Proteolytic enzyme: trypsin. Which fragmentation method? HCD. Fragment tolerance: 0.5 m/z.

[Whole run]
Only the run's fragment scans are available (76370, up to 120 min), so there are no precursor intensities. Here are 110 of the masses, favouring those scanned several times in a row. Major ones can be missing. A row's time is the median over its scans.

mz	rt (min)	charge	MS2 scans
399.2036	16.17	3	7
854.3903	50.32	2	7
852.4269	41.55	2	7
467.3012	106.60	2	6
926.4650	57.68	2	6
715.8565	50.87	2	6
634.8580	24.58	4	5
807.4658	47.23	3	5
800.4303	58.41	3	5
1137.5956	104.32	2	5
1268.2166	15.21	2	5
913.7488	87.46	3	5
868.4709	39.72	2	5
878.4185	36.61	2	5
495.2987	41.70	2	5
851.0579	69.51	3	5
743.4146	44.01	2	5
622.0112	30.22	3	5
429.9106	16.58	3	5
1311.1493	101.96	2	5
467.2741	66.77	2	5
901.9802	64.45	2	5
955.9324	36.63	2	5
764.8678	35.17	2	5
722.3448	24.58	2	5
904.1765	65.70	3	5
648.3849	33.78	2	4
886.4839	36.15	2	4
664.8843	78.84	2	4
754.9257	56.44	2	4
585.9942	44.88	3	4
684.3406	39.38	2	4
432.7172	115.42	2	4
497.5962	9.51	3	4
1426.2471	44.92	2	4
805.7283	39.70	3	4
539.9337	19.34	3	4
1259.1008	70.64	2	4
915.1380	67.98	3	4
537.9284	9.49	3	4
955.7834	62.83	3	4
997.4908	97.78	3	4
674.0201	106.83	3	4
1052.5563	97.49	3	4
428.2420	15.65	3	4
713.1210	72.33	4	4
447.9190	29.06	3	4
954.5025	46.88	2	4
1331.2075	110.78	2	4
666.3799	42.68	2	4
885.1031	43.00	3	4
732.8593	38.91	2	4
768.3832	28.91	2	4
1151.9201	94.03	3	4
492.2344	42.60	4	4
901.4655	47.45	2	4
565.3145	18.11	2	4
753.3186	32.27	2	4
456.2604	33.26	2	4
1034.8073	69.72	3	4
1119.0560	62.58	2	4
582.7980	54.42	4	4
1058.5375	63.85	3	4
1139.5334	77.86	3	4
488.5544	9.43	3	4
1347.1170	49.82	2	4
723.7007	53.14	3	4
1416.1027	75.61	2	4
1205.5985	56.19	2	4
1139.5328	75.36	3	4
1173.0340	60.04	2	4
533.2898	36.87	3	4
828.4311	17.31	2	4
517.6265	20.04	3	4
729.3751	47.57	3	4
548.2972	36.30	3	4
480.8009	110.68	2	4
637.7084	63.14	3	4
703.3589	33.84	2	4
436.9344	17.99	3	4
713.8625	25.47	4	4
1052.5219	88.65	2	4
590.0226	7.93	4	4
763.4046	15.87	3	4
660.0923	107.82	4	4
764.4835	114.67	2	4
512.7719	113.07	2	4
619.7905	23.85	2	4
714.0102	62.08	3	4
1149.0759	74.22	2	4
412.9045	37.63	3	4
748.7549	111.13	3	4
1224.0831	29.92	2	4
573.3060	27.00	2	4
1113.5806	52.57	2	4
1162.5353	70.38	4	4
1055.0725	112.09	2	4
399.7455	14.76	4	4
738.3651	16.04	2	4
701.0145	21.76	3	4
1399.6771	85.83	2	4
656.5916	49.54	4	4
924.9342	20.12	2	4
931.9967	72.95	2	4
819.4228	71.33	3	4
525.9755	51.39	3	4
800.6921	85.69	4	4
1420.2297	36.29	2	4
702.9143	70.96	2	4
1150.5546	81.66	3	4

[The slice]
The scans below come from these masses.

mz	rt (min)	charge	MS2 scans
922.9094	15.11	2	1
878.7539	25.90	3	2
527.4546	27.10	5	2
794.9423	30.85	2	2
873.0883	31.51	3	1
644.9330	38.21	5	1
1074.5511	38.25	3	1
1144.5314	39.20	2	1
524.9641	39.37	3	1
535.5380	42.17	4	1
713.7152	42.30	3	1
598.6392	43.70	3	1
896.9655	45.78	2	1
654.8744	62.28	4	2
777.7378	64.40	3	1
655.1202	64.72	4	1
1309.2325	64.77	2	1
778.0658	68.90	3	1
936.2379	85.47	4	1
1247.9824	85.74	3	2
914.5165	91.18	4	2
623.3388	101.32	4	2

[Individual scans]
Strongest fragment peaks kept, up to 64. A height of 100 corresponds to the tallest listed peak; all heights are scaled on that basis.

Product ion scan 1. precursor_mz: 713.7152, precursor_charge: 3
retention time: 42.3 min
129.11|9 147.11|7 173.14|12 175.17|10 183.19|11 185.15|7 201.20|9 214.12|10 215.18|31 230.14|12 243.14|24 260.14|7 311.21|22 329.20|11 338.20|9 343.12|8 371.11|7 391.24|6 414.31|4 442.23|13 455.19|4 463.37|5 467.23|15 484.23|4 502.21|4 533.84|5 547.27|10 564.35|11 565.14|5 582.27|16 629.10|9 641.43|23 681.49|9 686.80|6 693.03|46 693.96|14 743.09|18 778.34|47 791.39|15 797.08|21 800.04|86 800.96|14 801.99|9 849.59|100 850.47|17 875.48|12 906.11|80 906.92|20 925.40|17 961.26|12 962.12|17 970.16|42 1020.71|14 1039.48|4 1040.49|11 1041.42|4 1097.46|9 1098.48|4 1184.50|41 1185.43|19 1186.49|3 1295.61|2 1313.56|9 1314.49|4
Top candidate: VTQLVNVEEHVEGFRQVR
Conf.: 99%
Identified fragments:
| m/z | ion |
|---|---|
| 849.59 | y14^2 |
| 800.04 | y13^2 |
| 906.11 | y15^2 |
| 693.03 | y11^2 |
| 970.16 | y16^2 |
| 311.21 | b3-18 |
| 743.09 | y12^2 |
| 1020.71 | y17^2 |
| 442.23 | b4 |
| 173.14 | a2 |
| 183.19 | b2-18 |
| 564.35 | y9^2 |
| 329.20 | b3 |
| 175.17 | y1 |
| 629.10 | y10^2 |
| 201.20 | b2 |
| 533.84 | y13^3 |
| 414.31 | a4 |

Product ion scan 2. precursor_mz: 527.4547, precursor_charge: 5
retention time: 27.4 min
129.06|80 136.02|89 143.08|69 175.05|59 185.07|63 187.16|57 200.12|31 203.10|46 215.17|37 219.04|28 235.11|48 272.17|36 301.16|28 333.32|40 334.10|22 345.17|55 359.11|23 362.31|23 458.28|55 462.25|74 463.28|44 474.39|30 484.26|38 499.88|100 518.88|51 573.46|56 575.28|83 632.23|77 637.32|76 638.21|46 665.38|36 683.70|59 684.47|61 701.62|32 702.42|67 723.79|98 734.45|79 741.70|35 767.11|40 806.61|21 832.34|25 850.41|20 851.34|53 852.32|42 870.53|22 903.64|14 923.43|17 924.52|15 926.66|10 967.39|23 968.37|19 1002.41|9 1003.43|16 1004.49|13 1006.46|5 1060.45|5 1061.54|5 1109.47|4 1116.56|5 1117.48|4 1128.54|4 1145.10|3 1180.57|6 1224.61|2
Top candidate: SM(+15.99)VMTEAQKESTAYHEAGHAIIGR
Conf.: 80%
Other contenders: SMVM(+15.99)TEAQKESTAYHEAGHAIIGR [20%]
Localization is not certain.
Identified fragments under the best match:
| m/z | ion |
|---|---|
| 723.79 | y20^3 |
| 136.02 | immonium Y |
| 462.25 | y9^2 |
| 702.42 | b19^3 |
| 175.05 | y1 |
| 345.17 | y3 |
| 458.28 | y4 |
| 235.11 | b2 |
| 741.70 | y14^2 |
| 362.31 | y7^2 |
| 870.53 | y16^2 |
| 806.61 | y15^2 |
| 923.43 | y9 |
| 1060.45 | y10 |
| 1145.10 | b21^2 |

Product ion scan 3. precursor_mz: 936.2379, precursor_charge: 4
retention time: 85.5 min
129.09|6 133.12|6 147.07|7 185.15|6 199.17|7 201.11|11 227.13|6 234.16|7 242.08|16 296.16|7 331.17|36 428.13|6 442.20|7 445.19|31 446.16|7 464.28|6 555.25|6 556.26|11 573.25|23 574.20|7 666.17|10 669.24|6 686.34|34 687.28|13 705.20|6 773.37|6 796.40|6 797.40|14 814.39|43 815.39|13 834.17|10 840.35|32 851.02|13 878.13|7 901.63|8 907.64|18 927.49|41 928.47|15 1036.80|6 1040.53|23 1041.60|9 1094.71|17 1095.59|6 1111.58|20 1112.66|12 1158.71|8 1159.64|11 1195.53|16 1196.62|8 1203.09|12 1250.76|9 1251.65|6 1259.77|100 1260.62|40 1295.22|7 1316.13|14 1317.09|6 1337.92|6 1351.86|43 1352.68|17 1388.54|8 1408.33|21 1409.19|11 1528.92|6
Top candidate: ISIQLNDGREFDAKLIGSDDQSDIALLQIQNPSK
Conf.: 99%
Identified fragments:
| m/z | ion |
|---|---|
| 1259.77 | b23^2 |
| 814.39 | y7 |
| 1351.86 | b25^2 |
| 927.49 | y8 |
| 331.17 | y3 |
| 686.34 | y6 |
| 840.35 | b23^3 |
| 445.19 | y4 |
| 573.25 | y5 |
| 1040.53 | y9 |
| 1408.33 | b26^2 |
| 1111.58 | y10 |
| 907.64 | b16^2 |
| 1094.71 | b20^2 |
| 928.47 | y8 M+1 |
| 1316.13 | b24^2 |
| 797.40 | y7-17 |
| 851.02 | b15^2 |
| 815.39 | y7 M+1 |
| 687.28 | y6 M+1 |
| 1112.66 | y10 M+1 |
| 201.11 | b2 |
| 556.26 | y5-17 or y10^2 |
| 1250.76 | b23-18^2 |
| 1041.60 | y9 M+1 |
| 901.63 | b25^3 |
| 1158.71 | b21^2 |
| 1388.54 | b12 |
| 442.20 | b4 |
| 296.16 | b3-18 |
| 147.07 | y1 |
| 446.16 | y4 M+1 |
| 234.16 | y2 |
| 574.20 | y5 M+1 |
| 796.40 | y7-18 |
| 129.09 | y1-18 |
| 464.28 | y8^2 |
| 428.13 | y4-17 |

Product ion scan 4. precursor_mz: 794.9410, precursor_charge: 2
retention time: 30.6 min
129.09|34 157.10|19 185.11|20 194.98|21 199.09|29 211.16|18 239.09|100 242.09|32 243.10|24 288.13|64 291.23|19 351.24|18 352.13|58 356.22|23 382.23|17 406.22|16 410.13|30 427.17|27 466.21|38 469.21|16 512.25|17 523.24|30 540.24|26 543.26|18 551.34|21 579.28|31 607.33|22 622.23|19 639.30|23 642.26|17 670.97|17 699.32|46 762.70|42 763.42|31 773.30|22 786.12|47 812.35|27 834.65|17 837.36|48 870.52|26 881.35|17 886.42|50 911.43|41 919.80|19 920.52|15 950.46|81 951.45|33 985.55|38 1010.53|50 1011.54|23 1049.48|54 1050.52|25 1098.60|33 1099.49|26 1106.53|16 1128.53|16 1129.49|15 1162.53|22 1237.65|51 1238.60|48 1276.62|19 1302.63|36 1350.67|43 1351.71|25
Top candidate: ALGANLVLTEGAKGM(+15.99)K
Conf.: 99%
Identified fragments:
| m/z | ion |
|---|---|
| 950.46 | y9 |
| 1049.48 | y10 |
| 837.36 | y8 |
| 786.12 | precursor-18^2 |
| 129.09 | y1-18 |
| 951.45 | y9 M+1 |
| 242.09 | b3 |
| 410.13 | b5-17 |
| 523.24 | b6-17 |
| 427.17 | b5 |
| 540.24 | b6 |
| 1050.52 | y10 M+1 |
| 639.30 | b7 |
| 607.33 | y6 |
| 1162.53 | y11 |
| 185.11 | b2 |
| 157.10 | a2 |
| 622.23 | b7-17 |
| 1276.62 | y12 |
| 351.24 | y3 |
| 512.25 | a6 |

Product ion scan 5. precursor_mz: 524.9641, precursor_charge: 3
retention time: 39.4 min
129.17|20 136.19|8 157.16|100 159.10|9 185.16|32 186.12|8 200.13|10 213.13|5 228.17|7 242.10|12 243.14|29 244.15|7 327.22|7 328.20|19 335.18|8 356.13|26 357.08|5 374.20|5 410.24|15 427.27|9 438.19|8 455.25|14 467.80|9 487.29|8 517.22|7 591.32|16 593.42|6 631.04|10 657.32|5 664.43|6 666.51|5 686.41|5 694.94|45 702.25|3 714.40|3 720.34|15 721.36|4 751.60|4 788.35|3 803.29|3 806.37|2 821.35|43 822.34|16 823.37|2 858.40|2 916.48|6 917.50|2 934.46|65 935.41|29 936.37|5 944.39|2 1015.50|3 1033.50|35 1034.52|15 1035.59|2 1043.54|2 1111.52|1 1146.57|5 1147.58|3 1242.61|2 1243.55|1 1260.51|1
Against scan 4, this peptide measures about 16.00 Da lighter. Recurring here: scan 4's b2 and b3. Shifted by that mass: scan 4's y3 to 335.18, y6 to 591.32, y8 to 821.35, y9 to 934.46, y10 to 1033.50.
Top candidate: ALGANLVLTEGAKGMK
Conf.: 99%
Identified fragments:
| m/z | ion |
|---|---|
| 157.16 | a2 |
| 934.46 | y9 |
| 694.94 | y14^2 |
| 821.35 | y8 |
| 1033.50 | y10 |
| 185.16 | b2 |
| 935.41 | y9 M+1 |
| 129.17 | y1-18 |
| 591.32 | y6 |
| 822.34 | y8 M+1 |
| 720.34 | y7 |
| 410.24 | b5-17 |
| 1034.52 | y10 M+1 |
| 242.10 | b3 |
| 631.04 | y12^2 |
| 427.27 | b5 or b9^2 |
| 467.80 | y9^2 |
| 335.18 | y3 |
| 916.48 | y9-18 |
| 666.51 | y13^2 |
| 1146.57 | y11 |
| 657.32 | y13-18^2 |
| 721.36 | y7 M+1 |
| 751.60 | y15^2 |
| 1015.50 | y10-18 |
| 702.25 | y7-18 |
| 1147.58 | y11 M+1 |

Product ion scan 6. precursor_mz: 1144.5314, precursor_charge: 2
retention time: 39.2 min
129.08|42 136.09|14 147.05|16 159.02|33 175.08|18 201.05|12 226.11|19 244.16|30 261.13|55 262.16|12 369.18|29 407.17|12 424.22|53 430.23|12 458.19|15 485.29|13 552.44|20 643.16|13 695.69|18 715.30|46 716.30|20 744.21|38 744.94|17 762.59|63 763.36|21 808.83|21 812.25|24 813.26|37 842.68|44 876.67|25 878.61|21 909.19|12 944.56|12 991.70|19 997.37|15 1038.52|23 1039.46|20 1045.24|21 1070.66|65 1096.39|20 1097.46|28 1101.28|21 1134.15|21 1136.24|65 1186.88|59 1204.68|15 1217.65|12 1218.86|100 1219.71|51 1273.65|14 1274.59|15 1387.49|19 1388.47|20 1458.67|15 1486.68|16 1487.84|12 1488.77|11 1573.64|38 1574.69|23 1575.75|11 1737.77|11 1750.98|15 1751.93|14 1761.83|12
Top candidate: VTWAASLGDRSENADYQYNK
Conf.: 99%
Identified fragments:
| m/z | ion |
|---|---|
| 261.13 | y2 |
| 424.22 | y3 |
| 715.30 | y5 |
| 129.08 | y1-18 |
| 1573.64 | b15 |
| 159.02 | immonium W |
| 369.18 | b3-18 |
| 812.25 | y6-18 |
| 1574.69 | b15 M+1 |
| 552.44 | y4 |
| 716.30 | y5 M+1 |
| 1387.49 | y11 or b13 |
| 147.05 | y1 |
| 1458.67 | b14 |
| 458.19 | b4 |
| 997.37 | y8-18 |
| 136.09 | immonium Y |
| 1273.65 | b12 |
| 407.17 | y3-17 |
| 201.05 | b2 |
| 430.23 | a4 |

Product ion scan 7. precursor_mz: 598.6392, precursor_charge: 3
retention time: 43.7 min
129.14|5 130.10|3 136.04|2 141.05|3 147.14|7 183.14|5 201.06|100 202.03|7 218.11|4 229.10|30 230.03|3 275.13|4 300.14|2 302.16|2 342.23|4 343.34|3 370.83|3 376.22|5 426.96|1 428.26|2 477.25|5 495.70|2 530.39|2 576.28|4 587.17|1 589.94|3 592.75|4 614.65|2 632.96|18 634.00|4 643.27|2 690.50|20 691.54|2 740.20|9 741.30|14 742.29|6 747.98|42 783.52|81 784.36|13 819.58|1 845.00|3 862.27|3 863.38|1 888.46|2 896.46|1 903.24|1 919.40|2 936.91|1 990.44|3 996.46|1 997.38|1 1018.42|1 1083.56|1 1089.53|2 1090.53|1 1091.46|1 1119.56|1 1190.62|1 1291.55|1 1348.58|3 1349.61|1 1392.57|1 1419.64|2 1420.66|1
Top candidate: DLAN(+0.98)DGYRAIQVTTGAK
Conf.: 98%
Identified fragments:
| m/z | ion |
|---|---|
| 201.06 | a2 |
| 783.52 | y15^2 |
| 747.98 | y14^2 |
| 229.10 | b2 |
| 690.50 | y13^2 |
| 632.96 | y12^2 |
| 147.14 | y1 |
| 477.25 | y5 |
| 376.22 | y4 |
| 576.28 | y6 |
| 275.13 | y3 |
| 592.75 | precursor-18^3 |
| 218.11 | y2 |
| 136.04 | immonium Y |
| 300.14 | b3 |
| 888.46 | y9 |
| 587.17 | b6 |
| 1090.53 | b10 |

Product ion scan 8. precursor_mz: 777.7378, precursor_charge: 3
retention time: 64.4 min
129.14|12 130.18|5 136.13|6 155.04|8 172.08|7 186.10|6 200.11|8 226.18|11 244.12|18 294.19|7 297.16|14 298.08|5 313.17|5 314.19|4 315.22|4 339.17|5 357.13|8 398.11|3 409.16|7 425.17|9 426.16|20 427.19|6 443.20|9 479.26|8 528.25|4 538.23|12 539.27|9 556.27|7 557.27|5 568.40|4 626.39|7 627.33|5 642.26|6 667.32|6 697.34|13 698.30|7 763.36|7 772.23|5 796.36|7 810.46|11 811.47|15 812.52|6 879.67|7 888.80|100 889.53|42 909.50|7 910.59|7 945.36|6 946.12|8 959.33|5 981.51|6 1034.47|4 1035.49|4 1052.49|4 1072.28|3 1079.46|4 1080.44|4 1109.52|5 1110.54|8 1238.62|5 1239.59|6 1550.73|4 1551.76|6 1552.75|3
Top candidate: QANELPGAPSQEEAVIAFGKFK
Conf.: 99%
Identified fragments:
| m/z | ion |
|---|---|
| 888.80 | y17^2 |
| 426.16 | b4-17 |
| 811.47 | y15^2 |
| 297.16 | b3-17 |
| 697.34 | y6 |
| 129.14 | y1-18 |
| 538.23 | b5-18 or b11-18^2 |
| 810.46 | y7 |
| 443.20 | b4 |
| 425.17 | b4-18 |
| 200.11 | b2 |
| 479.26 | y4 |
| 294.19 | y2 |
| 763.36 | b8-18 |
| 626.39 | y5 |
| 556.27 | b5 |
| 172.08 | a2 |
| 909.50 | y8 |
| 698.30 | y6 M+1 |
| 427.19 | b4-17 M+1 |
| 1238.62 | y11 |
| 1109.52 | y10 |
| 528.25 | a5 |
| 1550.73 | y14 |

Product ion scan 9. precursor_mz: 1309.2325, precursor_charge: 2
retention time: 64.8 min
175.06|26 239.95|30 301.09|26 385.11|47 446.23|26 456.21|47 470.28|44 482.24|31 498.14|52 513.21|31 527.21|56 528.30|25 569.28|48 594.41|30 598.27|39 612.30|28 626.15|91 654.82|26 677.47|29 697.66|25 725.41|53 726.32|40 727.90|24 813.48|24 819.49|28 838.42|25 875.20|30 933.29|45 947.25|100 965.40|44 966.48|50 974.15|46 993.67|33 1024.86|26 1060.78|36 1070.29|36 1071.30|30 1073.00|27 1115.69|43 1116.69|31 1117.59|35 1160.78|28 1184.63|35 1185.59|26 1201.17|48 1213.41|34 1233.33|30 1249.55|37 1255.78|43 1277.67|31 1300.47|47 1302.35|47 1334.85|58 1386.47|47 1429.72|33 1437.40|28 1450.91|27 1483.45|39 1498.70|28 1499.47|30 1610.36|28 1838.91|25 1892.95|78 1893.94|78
Top candidate: VVADIAGVPAQIN(+0.98)IAEVRKPELDAK
Conf.: 60%
Other contenders: VVADIAGVPAQ(+0.98)INIAEVRKPELDAK [25%]; something else [15%]
Localization is not certain.
Identified fragments under the best match:
| m/z | ion |
|---|---|
| 947.25 | y17^2 |
| 626.15 | b7 |
| 1893.94 | y17 M+1 |
| 1892.95 | y17 |
| 725.41 | b8 |
| 498.14 | b5 |
| 569.28 | b6 |
| 1300.47 | precursor-18^2 |
| 385.11 | b4 |
| 1255.78 | y11 |
| 1483.45 | y13 |
| 1249.55 | b13 |
| 1060.78 | y20^2 |
| 1117.59 | y21^2 or b12-17 |
| 1184.63 | y10 |
| 875.20 | b10-18 |
| 446.23 | y4 |
| 1185.59 | y10 M+1 |
| 1024.86 | y19^2 |

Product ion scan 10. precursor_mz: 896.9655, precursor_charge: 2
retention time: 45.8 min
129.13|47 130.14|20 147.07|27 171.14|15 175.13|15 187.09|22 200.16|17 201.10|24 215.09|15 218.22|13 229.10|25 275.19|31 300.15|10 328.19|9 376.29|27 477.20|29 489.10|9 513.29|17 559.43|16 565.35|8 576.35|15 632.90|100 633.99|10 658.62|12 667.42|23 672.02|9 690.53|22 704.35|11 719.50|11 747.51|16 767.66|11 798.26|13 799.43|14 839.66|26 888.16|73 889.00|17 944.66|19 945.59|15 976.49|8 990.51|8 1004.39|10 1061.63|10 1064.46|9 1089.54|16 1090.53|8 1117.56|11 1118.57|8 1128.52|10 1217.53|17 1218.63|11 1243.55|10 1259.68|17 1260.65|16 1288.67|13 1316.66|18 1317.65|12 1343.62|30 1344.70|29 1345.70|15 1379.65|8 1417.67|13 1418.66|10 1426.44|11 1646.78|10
Relative to scan 7, this peptide measures about 0.98 Da lighter. The peaks in common include that scan's y2, y3, y4, y5, y6, y12^2, y13^2 and y14^2.
Top candidate: DLANDGYRAIQVTTGAK
Conf.: 99%
Identified fragments:
| m/z | ion |
|---|---|
| 632.90 | y12^2 |
| 888.16 | precursor-18^2 |
| 129.13 | y1-18 |
| 275.19 | y3 |
| 477.20 | y5 |
| 376.29 | y4 |
| 147.07 | y1 |
| 839.66 | y16^2 |
| 229.10 | b2 |
| 201.10 | a2 or y2-17 |
| 690.53 | y13^2 |
| 1316.66 | b12 |
| 1217.53 | b11 |
| 200.16 | y2-18 |
| 747.51 | y14^2 |
| 1089.54 | b10 |
| 576.35 | y6 |
| 799.43 | y8-18 |
| 1417.67 | b13 |
| 1288.67 | a12 |
| 218.22 | y2 |
| 1317.65 | b12 M+1 |
| 704.35 | y7 |
| 1218.63 | b11 M+1 |
| 1418.66 | b13 M+1 |
| 300.15 | b3 |
| 1646.78 | b16 |
| 1379.65 | y13 |
| 1090.53 | b10 M+1 |
| 976.49 | b9 |

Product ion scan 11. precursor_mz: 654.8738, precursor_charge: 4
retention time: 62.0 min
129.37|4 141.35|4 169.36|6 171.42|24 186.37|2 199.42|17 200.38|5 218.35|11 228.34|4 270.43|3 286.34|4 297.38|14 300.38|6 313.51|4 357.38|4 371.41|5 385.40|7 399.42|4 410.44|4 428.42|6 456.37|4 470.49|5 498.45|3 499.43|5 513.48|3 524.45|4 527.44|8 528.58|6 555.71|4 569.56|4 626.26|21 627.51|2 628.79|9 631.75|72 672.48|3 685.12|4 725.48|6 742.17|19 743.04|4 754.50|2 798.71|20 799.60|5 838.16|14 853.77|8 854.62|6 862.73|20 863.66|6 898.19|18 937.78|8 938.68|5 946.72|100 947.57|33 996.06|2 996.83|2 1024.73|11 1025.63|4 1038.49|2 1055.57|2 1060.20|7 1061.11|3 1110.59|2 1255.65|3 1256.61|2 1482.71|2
Top candidate: VVADIAGVPAQINIAEVRKPELDAK
Conf.: 99%
Identified fragments:
| m/z | ion |
|---|---|
| 946.72 | y17^2 |
| 631.75 | y17^3 |
| 171.42 | a2 |
| 862.73 | y15^2 |
| 798.71 | y14^2 |
| 742.17 | y13^2 |
| 898.19 | y16^2 |
| 199.42 | b2 |
| 218.35 | y2 |
| 1024.73 | y19^2 |
| 628.79 | y11^2 |
| 1060.20 | y20^2 |
| 385.40 | b4 |
| 428.42 | y4-18 |
| 725.48 | b8 |
| 569.56 | b6 |
| 357.38 | a4 |
| 685.12 | y12^2 |
| 498.45 | b5 |
| 270.43 | b3 |
| 672.48 | y6 |

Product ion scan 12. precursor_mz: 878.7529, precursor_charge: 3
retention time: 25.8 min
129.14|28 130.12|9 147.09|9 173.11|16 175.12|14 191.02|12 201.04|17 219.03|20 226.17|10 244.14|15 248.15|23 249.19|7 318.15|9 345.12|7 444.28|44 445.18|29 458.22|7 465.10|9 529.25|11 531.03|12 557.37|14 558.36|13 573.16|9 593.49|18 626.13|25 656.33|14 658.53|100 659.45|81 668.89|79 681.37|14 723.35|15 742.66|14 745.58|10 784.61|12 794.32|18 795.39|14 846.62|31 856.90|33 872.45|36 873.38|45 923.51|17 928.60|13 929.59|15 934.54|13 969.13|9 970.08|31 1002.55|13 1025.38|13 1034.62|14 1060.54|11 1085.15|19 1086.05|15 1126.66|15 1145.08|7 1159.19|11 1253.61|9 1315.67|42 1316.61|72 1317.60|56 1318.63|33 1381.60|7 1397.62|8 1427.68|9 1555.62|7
Top candidate: SMVM(+15.99)TEAQKESTAYHEAGHAIIGR picked at isotope +1
Conf.: 90%
Identified fragments:
| m/z | ion |
|---|---|
| 872.45 | precursor-18^3 |
| 970.08 | y18^2 |
| 219.03 | b2 |
| 1085.15 | y20^2 |
| 794.32 | y8 |
| 201.04 | b2-18 |
| 923.51 | y9 |
| 173.11 | y3^2 |
| 723.35 | y7 |
| 1034.62 | y19^2 |
| 175.12 | y1 |
| 934.54 | y17^2 |
| 531.03 | y10^2 |
| 191.02 | a2 |
| 1060.54 | y10 |
| 529.25 | y5 |
| 465.10 | b4 |
| 318.15 | b3 |
| 458.22 | y4 |
| 1145.08 | b21^2 |
| 1555.62 | b14-18 |
| 345.12 | y3 |

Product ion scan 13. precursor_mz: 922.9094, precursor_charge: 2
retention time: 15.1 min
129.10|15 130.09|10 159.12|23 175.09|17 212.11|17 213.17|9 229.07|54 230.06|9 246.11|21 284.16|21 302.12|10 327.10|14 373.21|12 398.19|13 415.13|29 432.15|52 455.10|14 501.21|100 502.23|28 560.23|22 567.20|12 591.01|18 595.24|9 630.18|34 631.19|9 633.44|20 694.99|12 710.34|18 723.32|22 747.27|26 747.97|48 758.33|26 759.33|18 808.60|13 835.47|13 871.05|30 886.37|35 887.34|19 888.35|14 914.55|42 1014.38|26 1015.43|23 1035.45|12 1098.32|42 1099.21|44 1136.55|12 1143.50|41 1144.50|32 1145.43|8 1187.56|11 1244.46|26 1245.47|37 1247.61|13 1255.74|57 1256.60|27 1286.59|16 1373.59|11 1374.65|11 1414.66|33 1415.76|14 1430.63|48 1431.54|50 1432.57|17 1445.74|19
Top candidate: NNWGQTEQ(+0.98)QQEPSAAR
Conf.: 30%
Other contenders: NNWGQTEQQ(+0.98)QEPSAAR [25%]; NNWGQTEQQQ(+0.98)EPSAAR [25%]; NNWGQ(+0.98)TEQQQEPSAAR [15%]
Localization is not certain.
Identified fragments under the best match:
| m/z | ion |
|---|---|
| 501.21 | y5 |
| 229.07 | b2 |
| 1431.54 | y13 M+1 |
| 1430.63 | y13 |
| 1245.47 | y11 |
| 886.37 | y8 |
| 630.18 | y6 |
| 1144.50 | y10 |
| 415.13 | b3 |
| 502.23 | y5 M+1 |
| 758.33 | y7 |
| 159.12 | immonium W |
| 1015.43 | y9 |
| 246.11 | y2 |
| 887.34 | y8 M+1 |
| 212.11 | b2-17 |
| 175.09 | y1 |
| 455.10 | b4-17 |
| 398.19 | b3-17 |
| 1374.65 | y12 M+1 |
| 1373.59 | y12 |
| 631.19 | y6 M+1 |
| 1145.43 | y10 M+1 |

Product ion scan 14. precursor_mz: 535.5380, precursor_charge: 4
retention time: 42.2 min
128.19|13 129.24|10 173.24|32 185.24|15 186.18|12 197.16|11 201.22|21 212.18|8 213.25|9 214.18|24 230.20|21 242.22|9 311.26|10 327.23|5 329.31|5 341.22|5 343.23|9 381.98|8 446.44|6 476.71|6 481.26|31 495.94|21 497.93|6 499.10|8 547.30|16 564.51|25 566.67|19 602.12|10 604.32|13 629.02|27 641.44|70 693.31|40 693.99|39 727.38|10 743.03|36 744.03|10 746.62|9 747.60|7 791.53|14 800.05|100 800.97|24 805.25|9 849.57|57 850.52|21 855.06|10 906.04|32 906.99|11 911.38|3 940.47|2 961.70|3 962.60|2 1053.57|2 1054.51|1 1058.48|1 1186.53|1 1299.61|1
Same neutral mass as scan 1, at another charge and at about the same time. The peaks in common include scan 1's b3, y9^2, y10^2, y11^2, y12^2, y13^2, y14^2 and y15^2.
Top candidate: VTQLVNVEEHVEGFRQVR
Conf.: 99%
Identified fragments:
| m/z | ion |
|---|---|
| 800.05 | y13^2 |
| 849.57 | y14^2 |
| 693.31 | y11^2 |
| 743.03 | y12^2 |
| 906.04 | y15^2 |
| 173.24 | a2 |
| 629.02 | y10^2 |
| 564.51 | y9^2 |
| 495.94 | y8^2 or y12^3 |
| 201.22 | b2 |
| 791.53 | b14^2 |
| 311.26 | b3-18 |
| 381.98 | y6^2 |
| 446.44 | y7^2 |
| 497.93 | b9-18^2 |
| 329.31 | b3 |

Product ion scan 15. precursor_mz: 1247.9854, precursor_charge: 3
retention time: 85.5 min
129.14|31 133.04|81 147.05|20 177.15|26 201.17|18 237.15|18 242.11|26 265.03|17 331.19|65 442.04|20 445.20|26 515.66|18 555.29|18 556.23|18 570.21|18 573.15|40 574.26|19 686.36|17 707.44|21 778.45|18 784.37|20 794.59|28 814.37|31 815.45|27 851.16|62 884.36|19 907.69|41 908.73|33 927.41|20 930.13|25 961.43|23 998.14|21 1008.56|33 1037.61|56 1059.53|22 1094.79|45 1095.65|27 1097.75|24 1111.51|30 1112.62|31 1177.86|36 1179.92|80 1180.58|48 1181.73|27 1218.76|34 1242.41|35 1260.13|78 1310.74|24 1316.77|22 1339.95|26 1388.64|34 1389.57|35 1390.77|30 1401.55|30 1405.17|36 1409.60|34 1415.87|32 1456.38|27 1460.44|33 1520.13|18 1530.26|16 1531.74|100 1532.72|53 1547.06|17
The same neutral mass as scan 3, at another charge and at about the same time. Recurring here: scan 3's y1, y3, y4, y5, y6, y7, y8 and y10.
Top candidate: ISIQLNDGREFDAKLIGSDDQSDIALLQIQNPSK
Conf.: 99%
Identified fragments:
| m/z | ion |
|---|---|
| 331.19 | y3 |
| 851.16 | b15^2 |
| 1094.79 | b20^2 |
| 907.69 | b16^2 |
| 573.15 | y5 |
| 1177.86 | y22^2 |
| 1389.57 | b12 M+1 |
| 1388.64 | b12 |
| 129.14 | y1-18 |
| 814.37 | y7 |
| 1111.51 | y10 |
| 794.59 | b14^2 |
| 1339.95 | y12 |
| 445.20 | y4 |
| 147.05 | y1 |
| 784.37 | b7 |
| 927.41 | y8 |
| 442.04 | b4 |
| 574.26 | y5 M+1 |
| 201.17 | b2 |
| 555.29 | b5 |
| 686.36 | y6 |

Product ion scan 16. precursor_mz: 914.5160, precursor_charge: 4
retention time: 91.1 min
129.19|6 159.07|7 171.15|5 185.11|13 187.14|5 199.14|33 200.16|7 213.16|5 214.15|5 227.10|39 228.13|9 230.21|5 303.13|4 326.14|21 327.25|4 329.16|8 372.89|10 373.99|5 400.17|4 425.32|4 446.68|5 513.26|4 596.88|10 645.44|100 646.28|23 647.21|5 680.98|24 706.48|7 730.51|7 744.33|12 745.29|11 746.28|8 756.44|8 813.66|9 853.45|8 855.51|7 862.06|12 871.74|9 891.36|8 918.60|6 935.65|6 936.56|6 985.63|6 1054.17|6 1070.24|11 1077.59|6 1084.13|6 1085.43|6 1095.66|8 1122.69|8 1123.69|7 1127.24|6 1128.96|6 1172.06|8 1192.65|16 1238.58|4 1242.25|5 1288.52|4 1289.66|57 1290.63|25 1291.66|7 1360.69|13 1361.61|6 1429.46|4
Top candidate: IIVVSDEVAADTVRK(+43.01)TLLTQVAPPGVTAHVVDVAK
Conf.: 35%
Other contenders: something else [65%]
Identified fragments:
| m/z | ion |
|---|---|
| 645.44 | y13^2 |
| 1289.66 | y13 |
| 227.10 | b2 |
| 199.14 | a2 |
| 1290.63 | y13 M+1 |
| 680.98 | y14^2 |
| 326.14 | b3 |
| 1192.65 | y12 |
| 1360.69 | y14 |
| 862.06 | b16-18^2 |
| 596.88 | y12^2 |
| 1172.06 | y22^2 |
| 1095.66 | y11 |
| 756.44 | b7 |
| 855.51 | b8 |
| 730.51 | y15^2 |
| 159.07 | y3^2 |
| 1361.61 | y14 M+1 |
| 918.60 | b17-18^2 |
| 513.26 | y5-18 |
| 425.32 | b4 |

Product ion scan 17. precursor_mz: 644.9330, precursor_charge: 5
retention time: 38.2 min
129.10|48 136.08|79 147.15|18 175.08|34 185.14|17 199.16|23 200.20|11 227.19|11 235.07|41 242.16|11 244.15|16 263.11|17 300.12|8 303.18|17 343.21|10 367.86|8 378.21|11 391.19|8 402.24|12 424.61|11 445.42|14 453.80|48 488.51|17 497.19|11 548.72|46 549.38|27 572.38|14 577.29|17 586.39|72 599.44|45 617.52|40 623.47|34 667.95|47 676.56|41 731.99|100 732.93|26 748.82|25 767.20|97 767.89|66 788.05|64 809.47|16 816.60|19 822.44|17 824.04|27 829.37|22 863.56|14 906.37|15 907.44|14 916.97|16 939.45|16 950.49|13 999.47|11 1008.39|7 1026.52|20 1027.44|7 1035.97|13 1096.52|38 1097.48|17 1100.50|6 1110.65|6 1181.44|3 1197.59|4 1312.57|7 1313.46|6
Top candidate: HRIVGIHTEGAYQAIYVDTPGLHMEEKR
Conf.: 99%
Identified fragments:
| m/z | ion |
|---|---|
| 731.99 | b13^2 |
| 767.20 | b14^2 |
| 136.08 | immonium Y |
| 586.39 | b11^2 |
| 788.05 | y13^2 |
| 667.95 | b12^2 |
| 548.72 | y9^2 |
| 599.44 | y10^2 |
| 676.56 | b6 |
| 1096.52 | y9 |
| 175.08 | y1 |
| 824.04 | b15^2 |
| 829.37 | y6 |
| 1026.52 | b9-17 |
| 303.18 | y2 |
| 1097.48 | y9 M+1 |
| 999.47 | y8 |
| 1027.44 | b9-17 M+1 |
| 1312.57 | y11 |
| 1313.46 | y11 M+1 |
| 1100.50 | b10 |
| 1197.59 | y10 |

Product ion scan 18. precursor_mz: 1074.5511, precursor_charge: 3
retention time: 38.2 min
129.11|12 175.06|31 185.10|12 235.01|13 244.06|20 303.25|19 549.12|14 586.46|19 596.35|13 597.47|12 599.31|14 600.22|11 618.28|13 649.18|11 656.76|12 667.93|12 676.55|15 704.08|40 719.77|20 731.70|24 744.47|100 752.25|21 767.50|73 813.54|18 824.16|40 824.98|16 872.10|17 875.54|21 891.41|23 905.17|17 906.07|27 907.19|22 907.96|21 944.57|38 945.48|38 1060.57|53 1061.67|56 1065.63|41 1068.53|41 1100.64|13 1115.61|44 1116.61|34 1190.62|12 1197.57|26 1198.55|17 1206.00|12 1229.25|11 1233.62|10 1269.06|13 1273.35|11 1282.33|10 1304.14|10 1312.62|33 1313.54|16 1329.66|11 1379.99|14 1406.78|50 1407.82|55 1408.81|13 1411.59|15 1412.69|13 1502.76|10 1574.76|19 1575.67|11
Top candidate: HRIVGIHTEGAYQAIYVDTPGLHMEEKR picked at isotope +1
Conf.: 99%
Identified fragments:
| m/z | ion |
|---|---|
| 767.50 | b14^2 |
| 1407.82 | y25^2 |
| 1068.53 | precursor-18^3 |
| 824.16 | b15^2 |
| 1312.62 | y11 |
| 175.06 | y1 |
| 1197.57 | y10 |
| 586.46 | b11^2 |
| 1574.76 | y13 |
| 303.25 | y2 |
| 813.54 | b7 |
| 1198.55 | y10 M+1 |
| 1313.54 | y11 M+1 |
| 676.55 | b6 |
| 1411.59 | y12 |
| 599.31 | y10^2 |
| 1412.69 | y12 M+1 |
| 1100.64 | b10 |
| 656.76 | y11^2 |
| 667.93 | b12^2 |
| 1273.35 | y22^2 |
| 1575.67 | y13 M+1 |
| 1329.66 | y23^2 |

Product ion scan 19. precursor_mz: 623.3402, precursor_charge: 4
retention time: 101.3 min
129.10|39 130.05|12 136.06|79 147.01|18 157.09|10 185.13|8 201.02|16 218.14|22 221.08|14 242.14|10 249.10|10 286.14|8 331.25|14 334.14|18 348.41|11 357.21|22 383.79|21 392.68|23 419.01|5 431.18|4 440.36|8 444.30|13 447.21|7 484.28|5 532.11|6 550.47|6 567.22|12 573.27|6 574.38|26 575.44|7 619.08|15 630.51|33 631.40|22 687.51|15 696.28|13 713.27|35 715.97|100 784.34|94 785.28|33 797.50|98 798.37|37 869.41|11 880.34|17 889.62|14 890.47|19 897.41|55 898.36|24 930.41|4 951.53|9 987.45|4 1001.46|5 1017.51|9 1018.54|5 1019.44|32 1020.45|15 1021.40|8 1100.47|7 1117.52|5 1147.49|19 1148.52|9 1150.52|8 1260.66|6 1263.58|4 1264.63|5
Top candidate: QLRDAEALYGLLKEEMGEILAK
Conf.: 98%
Identified fragments:
| m/z | ion |
|---|---|
| 715.97 | y13^2 |
| 797.50 | y14^2 |
| 784.34 | b7 |
| 136.06 | immonium Y |
| 897.41 | b8 |
| 129.10 | y1-18 |
| 713.27 | b6 |
| 630.51 | y6 or y11^2 |
| 785.28 | b7 M+1 |
| 1019.44 | y9 |
| 574.38 | y10^2 |
| 898.36 | b8 M+1 |
| 392.68 | b7^2 |
| 218.14 | y2 |
| 357.21 | b6^2 |
| 890.47 | y8 |
| 1147.49 | y10 |
| 147.01 | y1 |
| 880.34 | b8-17 or y16-18^2 |
| 201.02 | y2-17 |
| 1020.45 | y9 M+1 |
| 687.51 | y12^2 |
| 619.08 | precursor-18^4 |
| 331.25 | y3 |
| 889.62 | y16^2 |
| 444.30 | y4 |
| 696.28 | b6-17 |
| 567.22 | b5-17 |
| 869.41 | a8 |
| 242.14 | b2 |
| 1148.52 | y10 M+1 |
| 1100.47 | b10-17 |
| 573.27 | y5 |
| 532.11 | y14^3 |
| 1260.66 | y11 |
| 1117.52 | b10 |
| 1001.46 | y9-18 |

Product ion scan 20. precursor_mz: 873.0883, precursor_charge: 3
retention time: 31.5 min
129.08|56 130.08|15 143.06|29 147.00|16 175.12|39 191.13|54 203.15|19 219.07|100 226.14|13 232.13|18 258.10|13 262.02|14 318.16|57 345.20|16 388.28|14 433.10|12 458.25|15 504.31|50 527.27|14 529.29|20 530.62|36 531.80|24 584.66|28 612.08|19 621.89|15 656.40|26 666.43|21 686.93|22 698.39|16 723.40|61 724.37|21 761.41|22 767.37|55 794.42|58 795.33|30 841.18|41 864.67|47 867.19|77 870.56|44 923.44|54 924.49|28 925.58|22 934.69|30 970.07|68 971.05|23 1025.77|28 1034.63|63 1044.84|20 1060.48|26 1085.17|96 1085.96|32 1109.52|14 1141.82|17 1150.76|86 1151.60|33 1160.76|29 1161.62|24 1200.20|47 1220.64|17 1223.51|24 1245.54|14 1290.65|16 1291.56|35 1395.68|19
Top candidate: SMVMTEAQKESTAYHEAGHAIIGR
Conf.: 99%
Identified fragments:
| m/z | ion |
|---|---|
| 219.07 | b2 |
| 1085.17 | y20^2 |
| 1150.76 | y21^2 |
| 867.19 | precursor-18^3 |
| 970.07 | y18^2 |
| 1034.63 | y19^2 |
| 723.40 | y7 |
| 794.42 | y8 |
| 318.16 | b3 |
| 767.37 | y21^3 |
| 923.44 | y9 |
| 191.13 | a2 |
| 1200.20 | y22^2 |
| 870.56 | y16^2 |
| 175.12 | y1 |
| 934.69 | y17^2 |
| 795.33 | y8 M+1 |
| 924.49 | y9 M+1 |
| 1060.48 | y10 |
| 1223.51 | y11 |
| 666.43 | y6 |
| 724.37 | y7 M+1 |
| 529.29 | y5 |
| 1044.84 | b19^2 |
| 1395.68 | y13 |
| 612.08 | b11^2 or y11^2 |
| 232.13 | y2 |
| 345.20 | y3 |
| 458.25 | y4 |

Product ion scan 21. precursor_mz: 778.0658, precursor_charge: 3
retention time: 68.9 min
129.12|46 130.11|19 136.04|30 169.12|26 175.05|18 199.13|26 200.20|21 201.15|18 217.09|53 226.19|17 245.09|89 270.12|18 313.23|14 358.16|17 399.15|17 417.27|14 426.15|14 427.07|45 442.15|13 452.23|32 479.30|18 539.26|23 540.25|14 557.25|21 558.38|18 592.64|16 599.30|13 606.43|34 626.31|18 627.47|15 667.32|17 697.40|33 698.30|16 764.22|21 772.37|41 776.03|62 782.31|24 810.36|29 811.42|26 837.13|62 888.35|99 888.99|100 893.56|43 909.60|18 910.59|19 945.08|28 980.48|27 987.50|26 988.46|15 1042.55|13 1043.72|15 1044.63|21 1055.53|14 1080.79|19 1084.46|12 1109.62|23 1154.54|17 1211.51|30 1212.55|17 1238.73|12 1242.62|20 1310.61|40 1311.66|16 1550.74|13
Against scan 8, the neutral mass is about 0.98 Da heavier. Shared peaks include scan 8's y5, y6, y7, y8, y10, y11, y14 and y17^2.
Top candidate: QAN(+0.98)ELPGAPSQEEAVIAFGKFK
Conf.: 70%
Other contenders: Q(+0.98)ANELPGAPSQEEAVIAFGKFK [20%]
Localization is not certain.
Identified fragments under the best match:
| m/z | ion |
|---|---|
| 888.35 | y17^2 |
| 776.03 | y14^2 |
| 129.12 | y1-18 |
| 427.07 | b4-17 |
| 772.37 | precursor-18^3 |
| 697.40 | y6 |
| 810.36 | y7 |
| 945.08 | y18^2 |
| 980.48 | y9 |
| 782.31 | b8 |
| 1109.62 | y10 |
| 764.22 | b8-18 |
| 557.25 | b5 |
| 626.31 | y5 |
| 479.30 | y4 |
| 909.60 | y8 |
| 592.64 | y17^3 |
| 698.30 | y6 M+1 |
| 426.15 | b4-18 |
| 1550.74 | y14 |
| 1084.46 | b21-18^2 |
| 1238.73 | y11 |

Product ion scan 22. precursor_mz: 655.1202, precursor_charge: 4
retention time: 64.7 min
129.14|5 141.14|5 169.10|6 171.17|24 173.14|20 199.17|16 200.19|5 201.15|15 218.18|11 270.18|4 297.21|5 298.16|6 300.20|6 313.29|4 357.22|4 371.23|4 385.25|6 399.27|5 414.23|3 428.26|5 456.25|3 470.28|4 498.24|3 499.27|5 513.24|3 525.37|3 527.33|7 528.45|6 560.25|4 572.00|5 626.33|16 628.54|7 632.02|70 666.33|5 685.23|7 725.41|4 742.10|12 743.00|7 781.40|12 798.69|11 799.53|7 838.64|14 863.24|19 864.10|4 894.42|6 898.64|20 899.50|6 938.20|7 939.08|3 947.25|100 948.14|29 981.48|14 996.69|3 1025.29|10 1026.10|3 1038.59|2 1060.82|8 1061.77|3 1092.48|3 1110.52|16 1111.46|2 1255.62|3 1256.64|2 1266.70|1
Top candidate: VVADIAGVPAQIN(+0.98)IAEVRKPELDAK
Conf.: 45%
Other contenders: VVADIAGVPAQ(+0.98)INIAEVRKPELDAK [40%]; something else [15%]
Localization is not certain.
Identified fragments under the best match:
| m/z | ion |
|---|---|
| 947.25 | y17^2 |
| 632.02 | y17^3 |
| 171.17 | a2 |
| 898.64 | y16^2 |
| 863.24 | y15^2 |
| 199.17 | b2 |
| 626.33 | b7 |
| 201.15 | y2-17 |
| 218.18 | y2 |
| 798.69 | y14^2 |
| 1025.29 | y19^2 |
| 1060.82 | y20^2 |
| 628.54 | y11^2 |
| 385.25 | b4 |
| 129.14 | y1-18 |
| 428.26 | y4-18 |
| 725.41 | b8 |
| 270.18 | b3 |
| 498.24 | b5 |
| 996.69 | y18^2 |
| 1255.62 | y11 |
| 1038.59 | y9-17 |
| 1256.64 | y11 M+1 |

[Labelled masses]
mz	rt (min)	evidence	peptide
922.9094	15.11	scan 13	NNWGQTEQ(+0.98)QQEPSAAR (site uncertain)
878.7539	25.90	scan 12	SMVM(+15.99)TEAQKESTAYHEAGHAIIGR picked at isotope +1
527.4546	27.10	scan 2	SM(+15.99)VMTEAQKESTAYHEAGHAIIGR (site uncertain)
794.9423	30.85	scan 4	ALGANLVLTEGAKGM(+15.99)K
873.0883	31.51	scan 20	SMVMTEAQKESTAYHEAGHAIIGR
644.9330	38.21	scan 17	HRIVGIHTEGAYQAIYVDTPGLHMEEKR
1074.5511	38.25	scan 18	HRIVGIHTEGAYQAIYVDTPGLHMEEKR picked at isotope +1
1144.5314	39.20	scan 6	VTWAASLGDRSENADYQYNK
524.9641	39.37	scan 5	ALGANLVLTEGAKGMK
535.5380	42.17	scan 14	VTQLVNVEEHVEGFRQVR
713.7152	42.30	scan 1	VTQLVNVEEHVEGFRQVR
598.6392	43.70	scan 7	DLAN(+0.98)DGYRAIQVTTGAK
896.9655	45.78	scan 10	DLANDGYRAIQVTTGAK
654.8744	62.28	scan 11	VVADIAGVPAQINIAEVRKPELDAK
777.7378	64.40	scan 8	QANELPGAPSQEEAVIAFGKFK
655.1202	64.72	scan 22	VVADIAGVPAQIN(+0.98)IAEVRKPELDAK (site uncertain)
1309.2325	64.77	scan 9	VVADIAGVPAQIN(+0.98)IAEVRKPELDAK (uncertain)
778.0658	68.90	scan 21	QAN(+0.98)ELPGAPSQEEAVIAFGKFK (site uncertain)
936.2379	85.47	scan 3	ISIQLNDGREFDAKLIGSDDQSDIALLQIQNPSK
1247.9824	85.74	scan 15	ISIQLNDGREFDAKLIGSDDQSDIALLQIQNPSK
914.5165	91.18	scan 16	IIVVSDEVAADTVRK(+43.01)TLLTQVAPPGVTAHVVDVAK (only a guess)
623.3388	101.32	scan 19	QLRDAEALYGLLKEEMGEILAK